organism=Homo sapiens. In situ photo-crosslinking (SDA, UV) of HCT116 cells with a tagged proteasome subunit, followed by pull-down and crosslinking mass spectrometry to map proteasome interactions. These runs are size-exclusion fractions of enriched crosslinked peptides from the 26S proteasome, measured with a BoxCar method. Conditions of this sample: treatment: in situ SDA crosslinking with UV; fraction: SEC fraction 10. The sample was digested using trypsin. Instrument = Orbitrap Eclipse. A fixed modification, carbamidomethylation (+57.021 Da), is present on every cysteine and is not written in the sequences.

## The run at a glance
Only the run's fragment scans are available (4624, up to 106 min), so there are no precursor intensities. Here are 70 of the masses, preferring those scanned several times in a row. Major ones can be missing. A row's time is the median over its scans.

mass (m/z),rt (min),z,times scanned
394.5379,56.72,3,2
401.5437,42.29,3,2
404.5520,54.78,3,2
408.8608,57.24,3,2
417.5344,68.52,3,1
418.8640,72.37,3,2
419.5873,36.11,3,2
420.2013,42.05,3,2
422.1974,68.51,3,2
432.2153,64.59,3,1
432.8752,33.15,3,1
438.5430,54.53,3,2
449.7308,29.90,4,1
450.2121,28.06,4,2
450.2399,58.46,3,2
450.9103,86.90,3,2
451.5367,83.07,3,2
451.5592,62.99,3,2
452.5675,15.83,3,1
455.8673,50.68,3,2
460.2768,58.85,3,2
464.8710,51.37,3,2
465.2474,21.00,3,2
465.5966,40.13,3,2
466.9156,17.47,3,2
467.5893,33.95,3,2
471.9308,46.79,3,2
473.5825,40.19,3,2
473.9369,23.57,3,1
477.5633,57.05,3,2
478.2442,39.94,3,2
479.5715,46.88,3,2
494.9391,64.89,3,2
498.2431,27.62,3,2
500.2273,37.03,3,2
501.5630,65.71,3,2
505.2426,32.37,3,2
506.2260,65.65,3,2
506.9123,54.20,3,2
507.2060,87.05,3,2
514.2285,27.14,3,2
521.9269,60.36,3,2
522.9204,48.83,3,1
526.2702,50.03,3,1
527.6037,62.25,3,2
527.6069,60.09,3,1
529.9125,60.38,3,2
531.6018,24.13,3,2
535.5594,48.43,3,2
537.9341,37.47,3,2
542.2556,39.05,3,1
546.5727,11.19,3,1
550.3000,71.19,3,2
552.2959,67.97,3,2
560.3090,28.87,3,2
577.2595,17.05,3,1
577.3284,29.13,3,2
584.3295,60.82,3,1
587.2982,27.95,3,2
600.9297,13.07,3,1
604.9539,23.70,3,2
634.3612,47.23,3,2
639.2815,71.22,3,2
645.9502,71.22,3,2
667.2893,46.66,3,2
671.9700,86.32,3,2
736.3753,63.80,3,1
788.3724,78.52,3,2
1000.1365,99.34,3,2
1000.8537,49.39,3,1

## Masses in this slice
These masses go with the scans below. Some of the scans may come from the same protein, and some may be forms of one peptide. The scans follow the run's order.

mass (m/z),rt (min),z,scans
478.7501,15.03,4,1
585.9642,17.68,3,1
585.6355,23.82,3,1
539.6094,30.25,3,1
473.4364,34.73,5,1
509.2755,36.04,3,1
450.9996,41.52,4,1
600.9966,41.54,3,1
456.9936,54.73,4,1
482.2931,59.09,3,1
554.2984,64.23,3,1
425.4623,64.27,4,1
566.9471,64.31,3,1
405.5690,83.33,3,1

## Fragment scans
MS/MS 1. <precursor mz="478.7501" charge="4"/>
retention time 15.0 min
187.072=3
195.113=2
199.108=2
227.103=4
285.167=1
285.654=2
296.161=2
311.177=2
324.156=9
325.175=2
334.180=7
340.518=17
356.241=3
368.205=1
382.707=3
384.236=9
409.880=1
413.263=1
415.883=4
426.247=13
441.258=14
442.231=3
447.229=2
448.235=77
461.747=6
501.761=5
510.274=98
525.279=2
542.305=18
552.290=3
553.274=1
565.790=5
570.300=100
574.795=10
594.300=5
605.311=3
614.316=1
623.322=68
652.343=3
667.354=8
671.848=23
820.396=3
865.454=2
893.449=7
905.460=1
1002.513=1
Fragment ions: 426.25 is y4, 652.34 is y6 +PE, 461.75 is y9++ +GGR, 510.27 is y10++ +P, 340.52 is y10+++, 574.80 is y11++ +E, 623.32 is y12++ +P, 415.88 is y12+++, 671.85 is y13++ +P, 448.24 is y13+++, 285.17 is b3 +RAG, 384.24 is b4 +V, 441.26 is b5 +G, 570.30 is b6 +E, 285.65 is b6++, 667.35 is b7 +P, 334.18 is b7++, 382.71 is b8++ +P, 893.45 is b9 +E, 447.23 is b9++, 905.46 is y9-NH3, 1002.51 is y10-NH3, 501.76 is y10-NH3++, 565.79 is y11-H2O++, 614.32 is y12-H2O++, 552.29 is b6-H2O, 553.27 is b6-NH3, 325.18 is b7-H2O++, 356.24 is a4, 413.26 is a5, 542.31 is a6, 865.45 is a9, 187.07 is int. GE, 195.11 is int. PP, 199.11 is int. EP-CO, 227.10 is int. EP, 324.16 is int. EPP, 368.21 is int. PGGR, 594.30 is int. PEPGGR
ID: RAGVGEPPEPGGRPEPGPR
Estimated probability: 99%
Other candidates: none found
Source protein: Proteasome activator complex subunit 4 (PSME4, Q14997)

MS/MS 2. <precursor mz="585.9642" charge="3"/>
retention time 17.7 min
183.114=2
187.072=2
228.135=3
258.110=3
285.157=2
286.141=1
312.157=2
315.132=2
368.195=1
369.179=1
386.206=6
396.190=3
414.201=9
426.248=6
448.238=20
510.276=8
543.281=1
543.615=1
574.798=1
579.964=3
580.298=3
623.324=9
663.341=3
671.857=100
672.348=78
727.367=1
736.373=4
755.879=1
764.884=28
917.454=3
Against scan 1, this peptide measures about 156.10 Da lighter. Shared peaks include scan 1's y4, y10++, y11++, y12++ and y13++. Moved by the same mass: that scan's b4 to 228.14 (b3 here), b5 to 285.16 (b4 here), b6 to 414.20 (b5 here).
Fragment ions: 426.25 is y4, 510.28 is y10++, 574.80 is y11++ +E, 623.32 is y12++ +P, 671.86 is y13++ +P, 736.37 is y14++ +E, 764.88 is y15++ +G, 543.28 is y16+++ +V, 228.14 is b3 +AGV, 285.16 is b4 +G, 414.20 is b5 +E, 663.34 is y13-NH3++, 727.37 is y14-H2O++, 755.88 is y15-H2O++, 396.19 is b5-H2O, 386.21 is a5, 579.96 is precursor-H2O+++, 187.07 is int. GE, 286.14 is int. VGE, 543.62 is y16+++ 13C, 580.30 is precursor-H2O+++ 13C
ID: AGVGEPPEPGGRPEPGPR
Estimated probability: 90%
Other candidates: none found
Source protein: Proteasome activator complex subunit 4 (PSME4, Q14997)

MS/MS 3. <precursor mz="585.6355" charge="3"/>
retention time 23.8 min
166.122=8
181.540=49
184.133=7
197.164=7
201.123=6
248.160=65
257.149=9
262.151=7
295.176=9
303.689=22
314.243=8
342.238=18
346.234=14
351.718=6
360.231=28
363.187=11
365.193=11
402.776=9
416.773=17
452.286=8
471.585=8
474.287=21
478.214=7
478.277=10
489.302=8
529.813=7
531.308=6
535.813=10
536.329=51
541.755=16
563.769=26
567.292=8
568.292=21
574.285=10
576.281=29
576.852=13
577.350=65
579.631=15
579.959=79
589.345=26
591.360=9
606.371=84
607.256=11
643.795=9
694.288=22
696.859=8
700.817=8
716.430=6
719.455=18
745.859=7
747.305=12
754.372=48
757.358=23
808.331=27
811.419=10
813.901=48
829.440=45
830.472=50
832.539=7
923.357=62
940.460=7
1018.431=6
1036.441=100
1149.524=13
Fragment ions: 248.16 is y2 +TK, 363.19 is y3 +D, 478.21 is y4 +D, 607.26 is y5 +E, 694.29 is y6 +S, 808.33 is y7 +N, 923.36 is y8 +D, 1036.44 is y9 +L, 1149.52 is y10 +I, 643.80 is y11++ +H, 700.82 is y12++ +N, 757.36 is y13++ +L, 813.90 is y14++ +L, 606.37 is b5, 303.69 is b5++, 719.46 is b6 +I, 360.23 is b6++, 832.54 is b7 +L, 416.77 is b7++, 474.29 is b8++ +D, 531.31 is b9++ +N, 696.86 is b12++ +SED, 754.37 is b13++ +D, 1018.43 is y9-H2O, 452.29 is b4-NH3, 589.35 is b5-NH3, 295.18 is b5-NH3++, 351.72 is b6-NH3++, 745.86 is b13-NH3++, 579.63 is precursor-H2O+++, 579.96 is precursor-NH3+++, 365.19 is int. LNH, 478.28 is int. LLNH
ID: KLLNHILDNSEDDTK
Estimated probability: 99%
Other candidates: none found
Source protein: Proteasome activator complex subunit 4 (PSME4, Q14997)

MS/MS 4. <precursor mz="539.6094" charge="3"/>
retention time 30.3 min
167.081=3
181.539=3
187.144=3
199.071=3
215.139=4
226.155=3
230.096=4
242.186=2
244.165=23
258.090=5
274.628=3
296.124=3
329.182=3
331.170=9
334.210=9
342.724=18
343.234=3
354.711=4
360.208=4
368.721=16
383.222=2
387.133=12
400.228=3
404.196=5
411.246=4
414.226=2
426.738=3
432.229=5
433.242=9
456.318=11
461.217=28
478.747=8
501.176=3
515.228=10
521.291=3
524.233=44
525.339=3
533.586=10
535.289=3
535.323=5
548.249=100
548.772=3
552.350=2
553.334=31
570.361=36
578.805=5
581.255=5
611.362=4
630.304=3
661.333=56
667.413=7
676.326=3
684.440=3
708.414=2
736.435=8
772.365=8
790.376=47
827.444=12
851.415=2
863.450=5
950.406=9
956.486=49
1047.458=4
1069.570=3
Fragment ions: 244.17 is y2 +PK, 404.20 is y3 +C, 461.22 is y4 +G, 548.25 is y5 +S, 274.63 is y5++, 661.33 is y6 +I, 331.17 is y6++, 790.38 is y7 +E, 950.41 is y8 +C, 1047.46 is y9 +P, 524.23 is y9++, 581.26 is y10++ +N, 242.19 is b2 +KL, 343.23 is b3 +T, 456.32 is b4 +I, 570.36 is b5 +N, 667.41 is b6 +P, 334.21 is b6++, 827.44 is b7 +C, 414.23 is b7++, 956.49 is b8 +E, 478.75 is b8++, 1069.57 is b9 +I, 535.29 is b9++, 578.81 is b10++ +S, 226.16 is y2-H2O, 772.37 is y7-H2O, 515.23 is y9-H2O++, 552.35 is b5-H2O, 553.33 is b5-NH3, 187.14 is int. LT-CO, 215.14 is int. LT, 230.10 is int. PC-CO, 258.09 is int. PC, 329.18 is int. TIN, 387.13 is int. PCE, 501.18 is int. NPCE
ID: KLTINPCEISGCPK
Estimated probability: 99%
Other candidates: none found
Source protein: Proteasome activator complex subunit 4 (PSME4, Q14997)

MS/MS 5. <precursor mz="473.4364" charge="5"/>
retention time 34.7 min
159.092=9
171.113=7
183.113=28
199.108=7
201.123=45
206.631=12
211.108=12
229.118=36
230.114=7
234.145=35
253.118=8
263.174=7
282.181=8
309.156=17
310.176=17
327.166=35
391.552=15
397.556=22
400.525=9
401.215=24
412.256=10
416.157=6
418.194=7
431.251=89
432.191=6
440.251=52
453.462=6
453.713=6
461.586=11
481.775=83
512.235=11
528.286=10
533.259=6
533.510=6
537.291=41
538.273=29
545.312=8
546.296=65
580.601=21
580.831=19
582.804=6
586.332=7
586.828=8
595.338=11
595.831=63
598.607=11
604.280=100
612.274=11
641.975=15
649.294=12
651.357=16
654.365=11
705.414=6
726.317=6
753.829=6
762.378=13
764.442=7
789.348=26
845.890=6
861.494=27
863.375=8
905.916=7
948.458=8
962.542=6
Fragment ions: 234.15 is y2 +SK, 512.24 is y4 +YD, 649.29 is y5 +H, 762.38 is y6 +L, 948.46 is y7 +W, 400.53 is y9+++ +NH, 580.60 is y14+++, 905.92 is y15++ +A, 604.28 is y15+++, 641.98 is y16+++ +I, 199.11 is b2 +PT, 327.17 is b3 +Q, 440.25 is b4 +I, 582.80 is b11++, 309.16 is b3-H2O, 171.11 is a2, 412.26 is a4, 416.16 is int. HYD, 159.09 is imm(W)
ID: PTQIIAGDRPDNHWLHYDSK
Estimated probability: 99%
Other candidates: none found
Source protein: Proteasome activator complex subunit 4 (PSME4, Q14997)

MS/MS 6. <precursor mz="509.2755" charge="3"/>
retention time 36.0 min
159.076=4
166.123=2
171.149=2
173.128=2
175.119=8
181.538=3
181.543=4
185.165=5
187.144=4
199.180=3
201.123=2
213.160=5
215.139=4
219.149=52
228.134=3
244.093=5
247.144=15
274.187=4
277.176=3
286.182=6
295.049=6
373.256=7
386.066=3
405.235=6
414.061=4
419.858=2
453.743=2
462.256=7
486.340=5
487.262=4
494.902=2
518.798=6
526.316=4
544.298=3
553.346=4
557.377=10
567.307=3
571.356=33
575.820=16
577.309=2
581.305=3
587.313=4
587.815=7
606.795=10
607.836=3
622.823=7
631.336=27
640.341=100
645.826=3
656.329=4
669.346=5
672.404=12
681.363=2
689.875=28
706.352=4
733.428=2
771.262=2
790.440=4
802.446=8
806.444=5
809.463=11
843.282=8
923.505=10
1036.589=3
Fragment ions: 175.12 is y1 +R, 274.19 is y2 +V, 373.26 is y3 +V, 486.34 is y4 +I, 557.38 is y5 +A, 672.40 is y6 +D, 809.46 is y7 +H, 405.24 is y7++, 923.51 is y8 +N, 462.26 is y8++, 1036.59 is y9 +L, 518.80 is y9++, 575.82 is y10++ +N, 640.34 is y11++ +E, 689.88 is y12++ +V, 247.14 is b2 +FV, 453.74 is y8-NH3++, 567.31 is y10-NH3++, 631.34 is y11-H2O++, 681.36 is y12-NH3++, 219.15 is a2, 185.17 is int. IV-CO, 213.16 is int. IV, 228.13 is int. NL, 244.09 is int. EN
ID: FVENLNHDAIVVR
Estimated probability: 99%
Other candidates: none found
Source protein: Proteasome activator complex subunit 4 (PSME4, Q14997)

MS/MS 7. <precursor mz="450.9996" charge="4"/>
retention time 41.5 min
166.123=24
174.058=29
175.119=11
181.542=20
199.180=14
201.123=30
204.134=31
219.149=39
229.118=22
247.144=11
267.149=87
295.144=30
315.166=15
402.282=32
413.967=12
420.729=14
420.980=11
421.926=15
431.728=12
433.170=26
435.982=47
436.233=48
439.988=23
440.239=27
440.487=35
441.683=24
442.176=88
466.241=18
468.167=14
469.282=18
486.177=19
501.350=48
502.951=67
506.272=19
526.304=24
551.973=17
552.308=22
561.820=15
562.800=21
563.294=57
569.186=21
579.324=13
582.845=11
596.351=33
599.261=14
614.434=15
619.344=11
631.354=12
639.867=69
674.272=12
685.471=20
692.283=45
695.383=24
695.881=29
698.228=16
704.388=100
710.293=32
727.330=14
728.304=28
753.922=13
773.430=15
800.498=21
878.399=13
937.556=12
Fragment ions: 402.28 is y3 +VRK, 501.35 is y4 +V, 614.43 is y5 +I, 685.47 is y6 +A, 800.50 is y7 +D, 937.56 is y8 +H, 469.28 is y8++, 526.30 is y9++ +N, 582.85 is y10++ +L, 639.87 is y11++ +N, 704.39 is y12++ +E, 753.92 is y13++ +V, 502.95 is y13+++, 551.97 is y14+++ +F, 295.14 is b2 +FF, 631.35 is y11-NH3++, 695.38 is y12-H2O++, 695.88 is y12-NH3++, 267.15 is a2, 552.31 is y14+++ 13C
ID: FFVENLNHDAIVVRK
Estimated probability: 99%
Other candidates: none found
Source protein: Proteasome activator complex subunit 4 (PSME4, Q14997)

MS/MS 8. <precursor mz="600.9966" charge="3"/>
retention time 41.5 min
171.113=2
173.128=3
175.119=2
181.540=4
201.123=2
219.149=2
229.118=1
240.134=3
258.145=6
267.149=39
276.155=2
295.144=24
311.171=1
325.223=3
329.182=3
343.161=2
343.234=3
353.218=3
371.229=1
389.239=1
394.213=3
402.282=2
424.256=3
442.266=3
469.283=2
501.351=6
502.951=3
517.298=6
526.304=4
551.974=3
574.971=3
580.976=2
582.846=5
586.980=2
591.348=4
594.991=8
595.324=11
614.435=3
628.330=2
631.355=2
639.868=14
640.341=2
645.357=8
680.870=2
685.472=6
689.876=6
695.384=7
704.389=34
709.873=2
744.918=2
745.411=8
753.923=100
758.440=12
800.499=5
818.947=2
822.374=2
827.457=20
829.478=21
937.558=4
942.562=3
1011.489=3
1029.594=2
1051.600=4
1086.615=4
The same neutral mass as scan 7, in a different charge state and at about the same time. Shared peaks include that scan's y8++, y9++, y10++, y11++, y12++, y13++, y13+++ and y14+++.
Fragment ions: 402.28 is y3 +VRK, 501.35 is y4 +V, 614.44 is y5 +I, 685.47 is y6 +A, 800.50 is y7 +D, 937.56 is y8 +H, 469.28 is y8++, 1051.60 is y9 +N, 526.30 is y9++, 582.85 is y10++ +L, 639.87 is y11++ +N, 704.39 is y12++ +E, 753.92 is y13++ +V, 502.95 is y13+++, 827.46 is y14++ +F, 551.97 is y14+++, 295.14 is b2 +FF, 394.21 is b3 +V, 517.30 is y9-H2O++, 631.36 is y11-NH3++, 695.38 is y12-H2O++, 744.92 is y13-H2O++, 745.41 is y13-NH3++, 267.15 is a2, 594.99 is precursor-H2O+++, 595.32 is precursor-NH3+++, 201.12 is int. VE-CO, 229.12 is int. VE, 343.16 is int. VEN
ID: FFVENLNHDAIVVRK
Estimated probability: 99%
Other candidates: none found
Source protein: Proteasome activator complex subunit 4 (PSME4, Q14997)

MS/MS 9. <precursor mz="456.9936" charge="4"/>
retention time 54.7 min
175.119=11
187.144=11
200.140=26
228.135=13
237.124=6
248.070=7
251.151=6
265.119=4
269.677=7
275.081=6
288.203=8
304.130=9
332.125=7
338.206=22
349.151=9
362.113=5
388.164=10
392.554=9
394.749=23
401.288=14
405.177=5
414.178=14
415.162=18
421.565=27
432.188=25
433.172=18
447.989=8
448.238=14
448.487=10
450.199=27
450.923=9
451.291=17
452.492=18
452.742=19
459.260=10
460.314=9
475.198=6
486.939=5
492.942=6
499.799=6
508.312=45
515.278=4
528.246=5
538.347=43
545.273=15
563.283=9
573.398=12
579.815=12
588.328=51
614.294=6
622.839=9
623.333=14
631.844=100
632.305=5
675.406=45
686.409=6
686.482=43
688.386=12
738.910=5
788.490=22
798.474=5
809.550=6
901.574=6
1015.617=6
Fragment ions: 175.12 is y1 +R, 288.20 is y2 +L, 401.29 is y3 +L, 538.35 is y4 +H, 269.68 is y4++, 675.41 is y5 +H, 338.21 is y5++, 788.49 is y6 +L, 394.75 is y6++, 901.57 is y7 +L, 451.29 is y7++, 1015.62 is y8 +N, 508.31 is y8++, 588.33 is y9++ +C, 392.55 is y9+++, 631.84 is y10++ +S, 421.57 is y10+++, 688.39 is y11++ +L, 459.26 is y11+++, 738.91 is y12++ +T, 492.94 is y12+++, 349.15 is b3 +QGY, 450.20 is b4 +T, 563.28 is b5 +L, 499.80 is y8-NH3++, 579.82 is y9-NH3++, 622.84 is y10-H2O++, 623.33 is y10-NH3++, 332.13 is b3-NH3, 432.19 is b4-H2O, 433.17 is b4-NH3, 545.27 is b5-H2O, 632.31 is b6-H2O, 452.49 is precursor-H2O++++, 452.74 is precursor-NH3++++, 200.14 is int. NL-CO, 228.14 is int. NL, 237.12 is int. YT-CO, 248.07 is int. SC, 251.15 is int. LH, 265.12 is int. YT, 275.08 is int. CN, 362.11 is int. SCN, 388.16 is int. CNL, 475.20 is int. LSCN
ID: QGYTLSCNLLHHLLR
Estimated probability: 99%
Other candidates: none found
Source protein: Proteasome activator complex subunit 4 (PSME4, Q14997)

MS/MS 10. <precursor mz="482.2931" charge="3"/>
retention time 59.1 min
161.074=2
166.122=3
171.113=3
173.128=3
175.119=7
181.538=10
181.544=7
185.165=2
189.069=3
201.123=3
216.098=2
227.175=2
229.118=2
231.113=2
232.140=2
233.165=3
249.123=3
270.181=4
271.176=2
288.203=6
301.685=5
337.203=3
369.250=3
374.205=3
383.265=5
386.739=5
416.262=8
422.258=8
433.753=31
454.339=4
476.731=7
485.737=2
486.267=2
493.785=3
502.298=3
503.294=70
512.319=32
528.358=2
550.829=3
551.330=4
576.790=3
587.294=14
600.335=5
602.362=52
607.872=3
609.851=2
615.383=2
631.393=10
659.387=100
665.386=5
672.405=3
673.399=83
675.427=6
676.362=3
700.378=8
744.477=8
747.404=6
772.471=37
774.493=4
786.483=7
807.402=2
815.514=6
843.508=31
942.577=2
Fragment ions: 175.12 is y1 +R, 288.20 is y2 +L, 416.26 is y3 +Q, 503.29 is y4 +S, 602.36 is y5 +V, 301.69 is y5++, 673.40 is y6 +A, 337.20 is y6++, 786.48 is y7 +I, 512.32 is b4, 659.39 is b5 +F, 772.47 is b6 +I, 386.74 is b6++, 843.51 is b7 +A, 422.26 is b7++, 942.58 is b8 +V, 271.18 is y2-NH3, 486.27 is y4-NH3, 631.39 is a5, 744.48 is a6, 815.51 is a7, 171.11 is int. AV, 216.10 is int. SQ, 227.18 is int. IL
ID: RILEFIAVSQLR
Estimated probability: 99%
Other candidates: none found
Source protein: Lon protease homolog, mitochondrial (LONP1, P36776)

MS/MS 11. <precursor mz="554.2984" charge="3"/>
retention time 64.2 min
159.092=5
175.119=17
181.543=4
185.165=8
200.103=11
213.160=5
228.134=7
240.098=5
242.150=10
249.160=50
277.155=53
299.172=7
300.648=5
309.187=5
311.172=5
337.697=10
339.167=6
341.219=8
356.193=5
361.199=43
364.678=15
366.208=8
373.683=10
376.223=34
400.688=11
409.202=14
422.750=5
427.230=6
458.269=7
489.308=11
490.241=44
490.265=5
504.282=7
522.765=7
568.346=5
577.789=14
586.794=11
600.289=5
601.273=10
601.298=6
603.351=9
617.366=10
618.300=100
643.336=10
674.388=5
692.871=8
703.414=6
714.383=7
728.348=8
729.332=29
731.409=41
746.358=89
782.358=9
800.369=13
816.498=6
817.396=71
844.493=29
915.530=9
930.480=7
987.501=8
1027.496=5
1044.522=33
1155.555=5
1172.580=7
Fragment ions: 175.12 is y1 +R, 361.20 is y2 +W, 490.24 is y3 +E, 618.30 is y4 +Q, 746.36 is y5 +Q, 373.68 is y5++, 817.40 is y6 +A, 409.20 is y6++, 930.48 is y7 +L, 987.50 is y8 +G, 1044.52 is y9 +G, 522.77 is y9++, 1172.58 is y10 +Q, 586.79 is y10++, 643.34 is y11++ +L, 692.87 is y12++ +V, 277.16 is b2 +LY, 376.22 is b3 +V, 489.31 is b4 +L, 617.37 is b5 +Q, 674.39 is b6 +G, 731.41 is b7 +G, 844.49 is b8 +L, 915.53 is b9 +A, 600.29 is y4-H2O, 601.27 is y4-NH3, 300.65 is y4-H2O++, 728.35 is y5-H2O, 729.33 is y5-NH3, 364.68 is y5-H2O++, 800.37 is y6-NH3, 400.69 is y6-NH3++, 1027.50 is y9-NH3, 1155.56 is y10-NH3, 577.79 is y10-H2O++, 714.38 is b7-NH3, 249.16 is a2, 703.41 is a7, 816.50 is a8, 185.17 is int. VL-CO, 200.10 is int. AQ, 213.16 is int. VL, 228.13 is int. GGL, 242.15 is int. LQ, 299.17 is int. LQG, 341.22 is int. VLQ, 356.19 is int. LQGG, 504.28 is int. YVLQ, 159.09 is imm(W)
ID: LYVLQGGLAQQEWR
Estimated probability: 99%
Other candidates: none found
Source protein: Proteasome activator complex subunit 4 (PSME4, Q14997)

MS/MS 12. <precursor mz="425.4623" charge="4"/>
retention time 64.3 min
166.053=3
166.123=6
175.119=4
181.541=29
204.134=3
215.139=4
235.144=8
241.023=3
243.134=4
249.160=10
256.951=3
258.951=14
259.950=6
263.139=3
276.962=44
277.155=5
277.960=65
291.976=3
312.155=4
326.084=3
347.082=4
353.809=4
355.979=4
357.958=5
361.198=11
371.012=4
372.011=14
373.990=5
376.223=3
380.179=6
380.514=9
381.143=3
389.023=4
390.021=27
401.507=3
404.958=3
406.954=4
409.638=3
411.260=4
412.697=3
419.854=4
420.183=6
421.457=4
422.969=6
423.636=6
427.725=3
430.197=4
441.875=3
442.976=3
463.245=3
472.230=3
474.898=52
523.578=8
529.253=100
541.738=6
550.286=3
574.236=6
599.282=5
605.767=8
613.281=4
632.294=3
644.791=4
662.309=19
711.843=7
Fragment ions: 175.12 is y1 +R, 361.20 is y2 +W, 541.74 is y9++, 605.77 is y10++ +Q, 662.31 is y11++ +L, 711.84 is y12++ +V, 277.16 is b2 +LY, 376.22 is b3 +V, 249.16 is a2
ID: LYVLQGGLAQQEWR plus a calcium ion in place of two protons (+37.947 Da), site not determined
Estimated probability: 40%
Other candidates: none found
Source protein: Proteasome activator complex subunit 4 (PSME4, Q14997), if the peptide is right

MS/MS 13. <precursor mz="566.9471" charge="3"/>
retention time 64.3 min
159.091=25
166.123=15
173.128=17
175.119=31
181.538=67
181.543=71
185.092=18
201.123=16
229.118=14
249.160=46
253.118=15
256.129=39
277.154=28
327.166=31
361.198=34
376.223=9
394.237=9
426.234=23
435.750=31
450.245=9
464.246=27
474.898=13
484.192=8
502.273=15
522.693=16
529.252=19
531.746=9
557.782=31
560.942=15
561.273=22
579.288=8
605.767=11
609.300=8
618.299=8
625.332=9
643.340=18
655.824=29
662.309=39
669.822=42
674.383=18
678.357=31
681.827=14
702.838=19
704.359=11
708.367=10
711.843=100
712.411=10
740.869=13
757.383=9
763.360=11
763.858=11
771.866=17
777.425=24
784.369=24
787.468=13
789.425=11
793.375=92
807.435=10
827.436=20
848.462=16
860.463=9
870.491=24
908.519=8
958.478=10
Against scan 11, the neutral mass is about 37.95 Da heavier. The peaks in common include that scan's b2, b3, b6, y1 and y2. Moved by the same mass, divided by the ion's charge: that scan's y10++ to 605.77, y11++ to 662.31, y12++ to 711.84.
Fragment ions: 175.12 is y1 +R, 361.20 is y2 +W, 605.77 is y10++, 662.31 is y11++ +L, 711.84 is y12++ +V, 474.90 is y12+++, 793.38 is y13++ +Y, 529.25 is y13+++, 277.15 is b2 +LY, 376.22 is b3 +V, 674.38 is b6 +LQG, 702.84 is y12-H2O++, 784.37 is y13-H2O++, 249.16 is a2, 560.94 is precursor-H2O+++, 561.27 is precursor-NH3+++, 159.09 is imm(W)
ID: LYVLQGGLAQQEWR, carrying a calcium ion in place of two protons (+37.947 Da) at an undetermined site
Estimated probability: 90%
Other candidates: none found
Source protein: Proteasome activator complex subunit 4 (PSME4, Q14997)

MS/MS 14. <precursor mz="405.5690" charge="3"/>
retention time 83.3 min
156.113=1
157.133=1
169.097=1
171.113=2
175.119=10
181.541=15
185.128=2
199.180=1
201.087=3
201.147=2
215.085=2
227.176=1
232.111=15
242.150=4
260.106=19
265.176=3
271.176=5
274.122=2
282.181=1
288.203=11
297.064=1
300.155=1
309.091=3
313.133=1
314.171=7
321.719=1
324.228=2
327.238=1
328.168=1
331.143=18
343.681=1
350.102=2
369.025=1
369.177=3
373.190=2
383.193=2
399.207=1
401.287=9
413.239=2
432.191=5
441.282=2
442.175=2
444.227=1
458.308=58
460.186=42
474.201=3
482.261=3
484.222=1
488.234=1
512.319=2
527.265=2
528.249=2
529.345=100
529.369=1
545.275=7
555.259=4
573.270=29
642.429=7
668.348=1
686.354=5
Fragment ions: 175.12 is y1 +R, 288.20 is y2 +I, 401.29 is y3 +L, 201.15 is y3++, 458.31 is y4 +G, 529.35 is y5 +A, 265.18 is y5++, 642.43 is y6 +I, 321.72 is y6++, 260.11 is b2 +CV, 331.14 is b3 +A, 460.19 is b4 +E, 573.27 is b5 +I, 686.35 is b6 +I, 271.18 is y2-NH3, 441.28 is y4-NH3, 512.32 is y5-NH3, 313.13 is b3-H2O, 442.18 is b4-H2O, 555.26 is b5-H2O, 668.35 is b6-H2O, 232.11 is a2, 432.19 is a4, 545.28 is a5, 157.13 is int. IA-CO, 171.11 is int. VA, 185.13 is int. IA, 199.18 is int. II-CO, 201.09 is int. AE, 227.18 is int. II, 242.15 is int. IAG, 300.16 is int. VAE, 314.17 is int. AEI, 413.24 is int. VAEI
ID: CVAEIIAGLIR
Estimated probability: 99%
Other candidates: none found
Source protein: Proteasome activator complex subunit 4 (PSME4, Q14997)

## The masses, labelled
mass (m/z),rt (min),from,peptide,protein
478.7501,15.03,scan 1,RAGVGEPPEPGGRPEPGPR,PSME4
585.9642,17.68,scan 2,AGVGEPPEPGGRPEPGPR,PSME4
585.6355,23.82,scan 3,KLLNHILDNSEDDTK,PSME4
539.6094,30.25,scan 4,KLTINPCEISGCPK,PSME4
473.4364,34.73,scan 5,PTQIIAGDRPDNHWLHYDSK,PSME4
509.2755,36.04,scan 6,FVENLNHDAIVVR,PSME4
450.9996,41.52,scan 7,FFVENLNHDAIVVRK,PSME4
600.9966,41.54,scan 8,FFVENLNHDAIVVRK,PSME4
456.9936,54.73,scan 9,QGYTLSCNLLHHLLR,PSME4
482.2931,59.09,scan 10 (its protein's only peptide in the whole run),RILEFIAVSQLR,LONP1 (rests on one peptide)
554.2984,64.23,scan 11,LYVLQGGLAQQEWR,PSME4
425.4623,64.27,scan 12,LYVLQGGLAQQEWR + a calcium ion in place of two protons (+37.947 Da) (site open) (only a guess),"PSME4, if the peptide is right"
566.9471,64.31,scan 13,LYVLQGGLAQQEWR with a calcium ion in place of two protons (+37.947 Da); the site is not settled,PSME4
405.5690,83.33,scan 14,CVAEIIAGLIR,PSME4

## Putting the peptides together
- Scans 1, 2, 3, 4, 5, 6, 7, 8, 9, 11, 13 and 14: 10 peptides of Proteasome activator complex subunit 4 (PSME4, Q14997). These scans cover residues 6-24, 712-726, 874-888, 1188-1202, 1221-1254, 1378-1388 and 1465-1478 of its 1843 residues. Scan 12 may belong here too.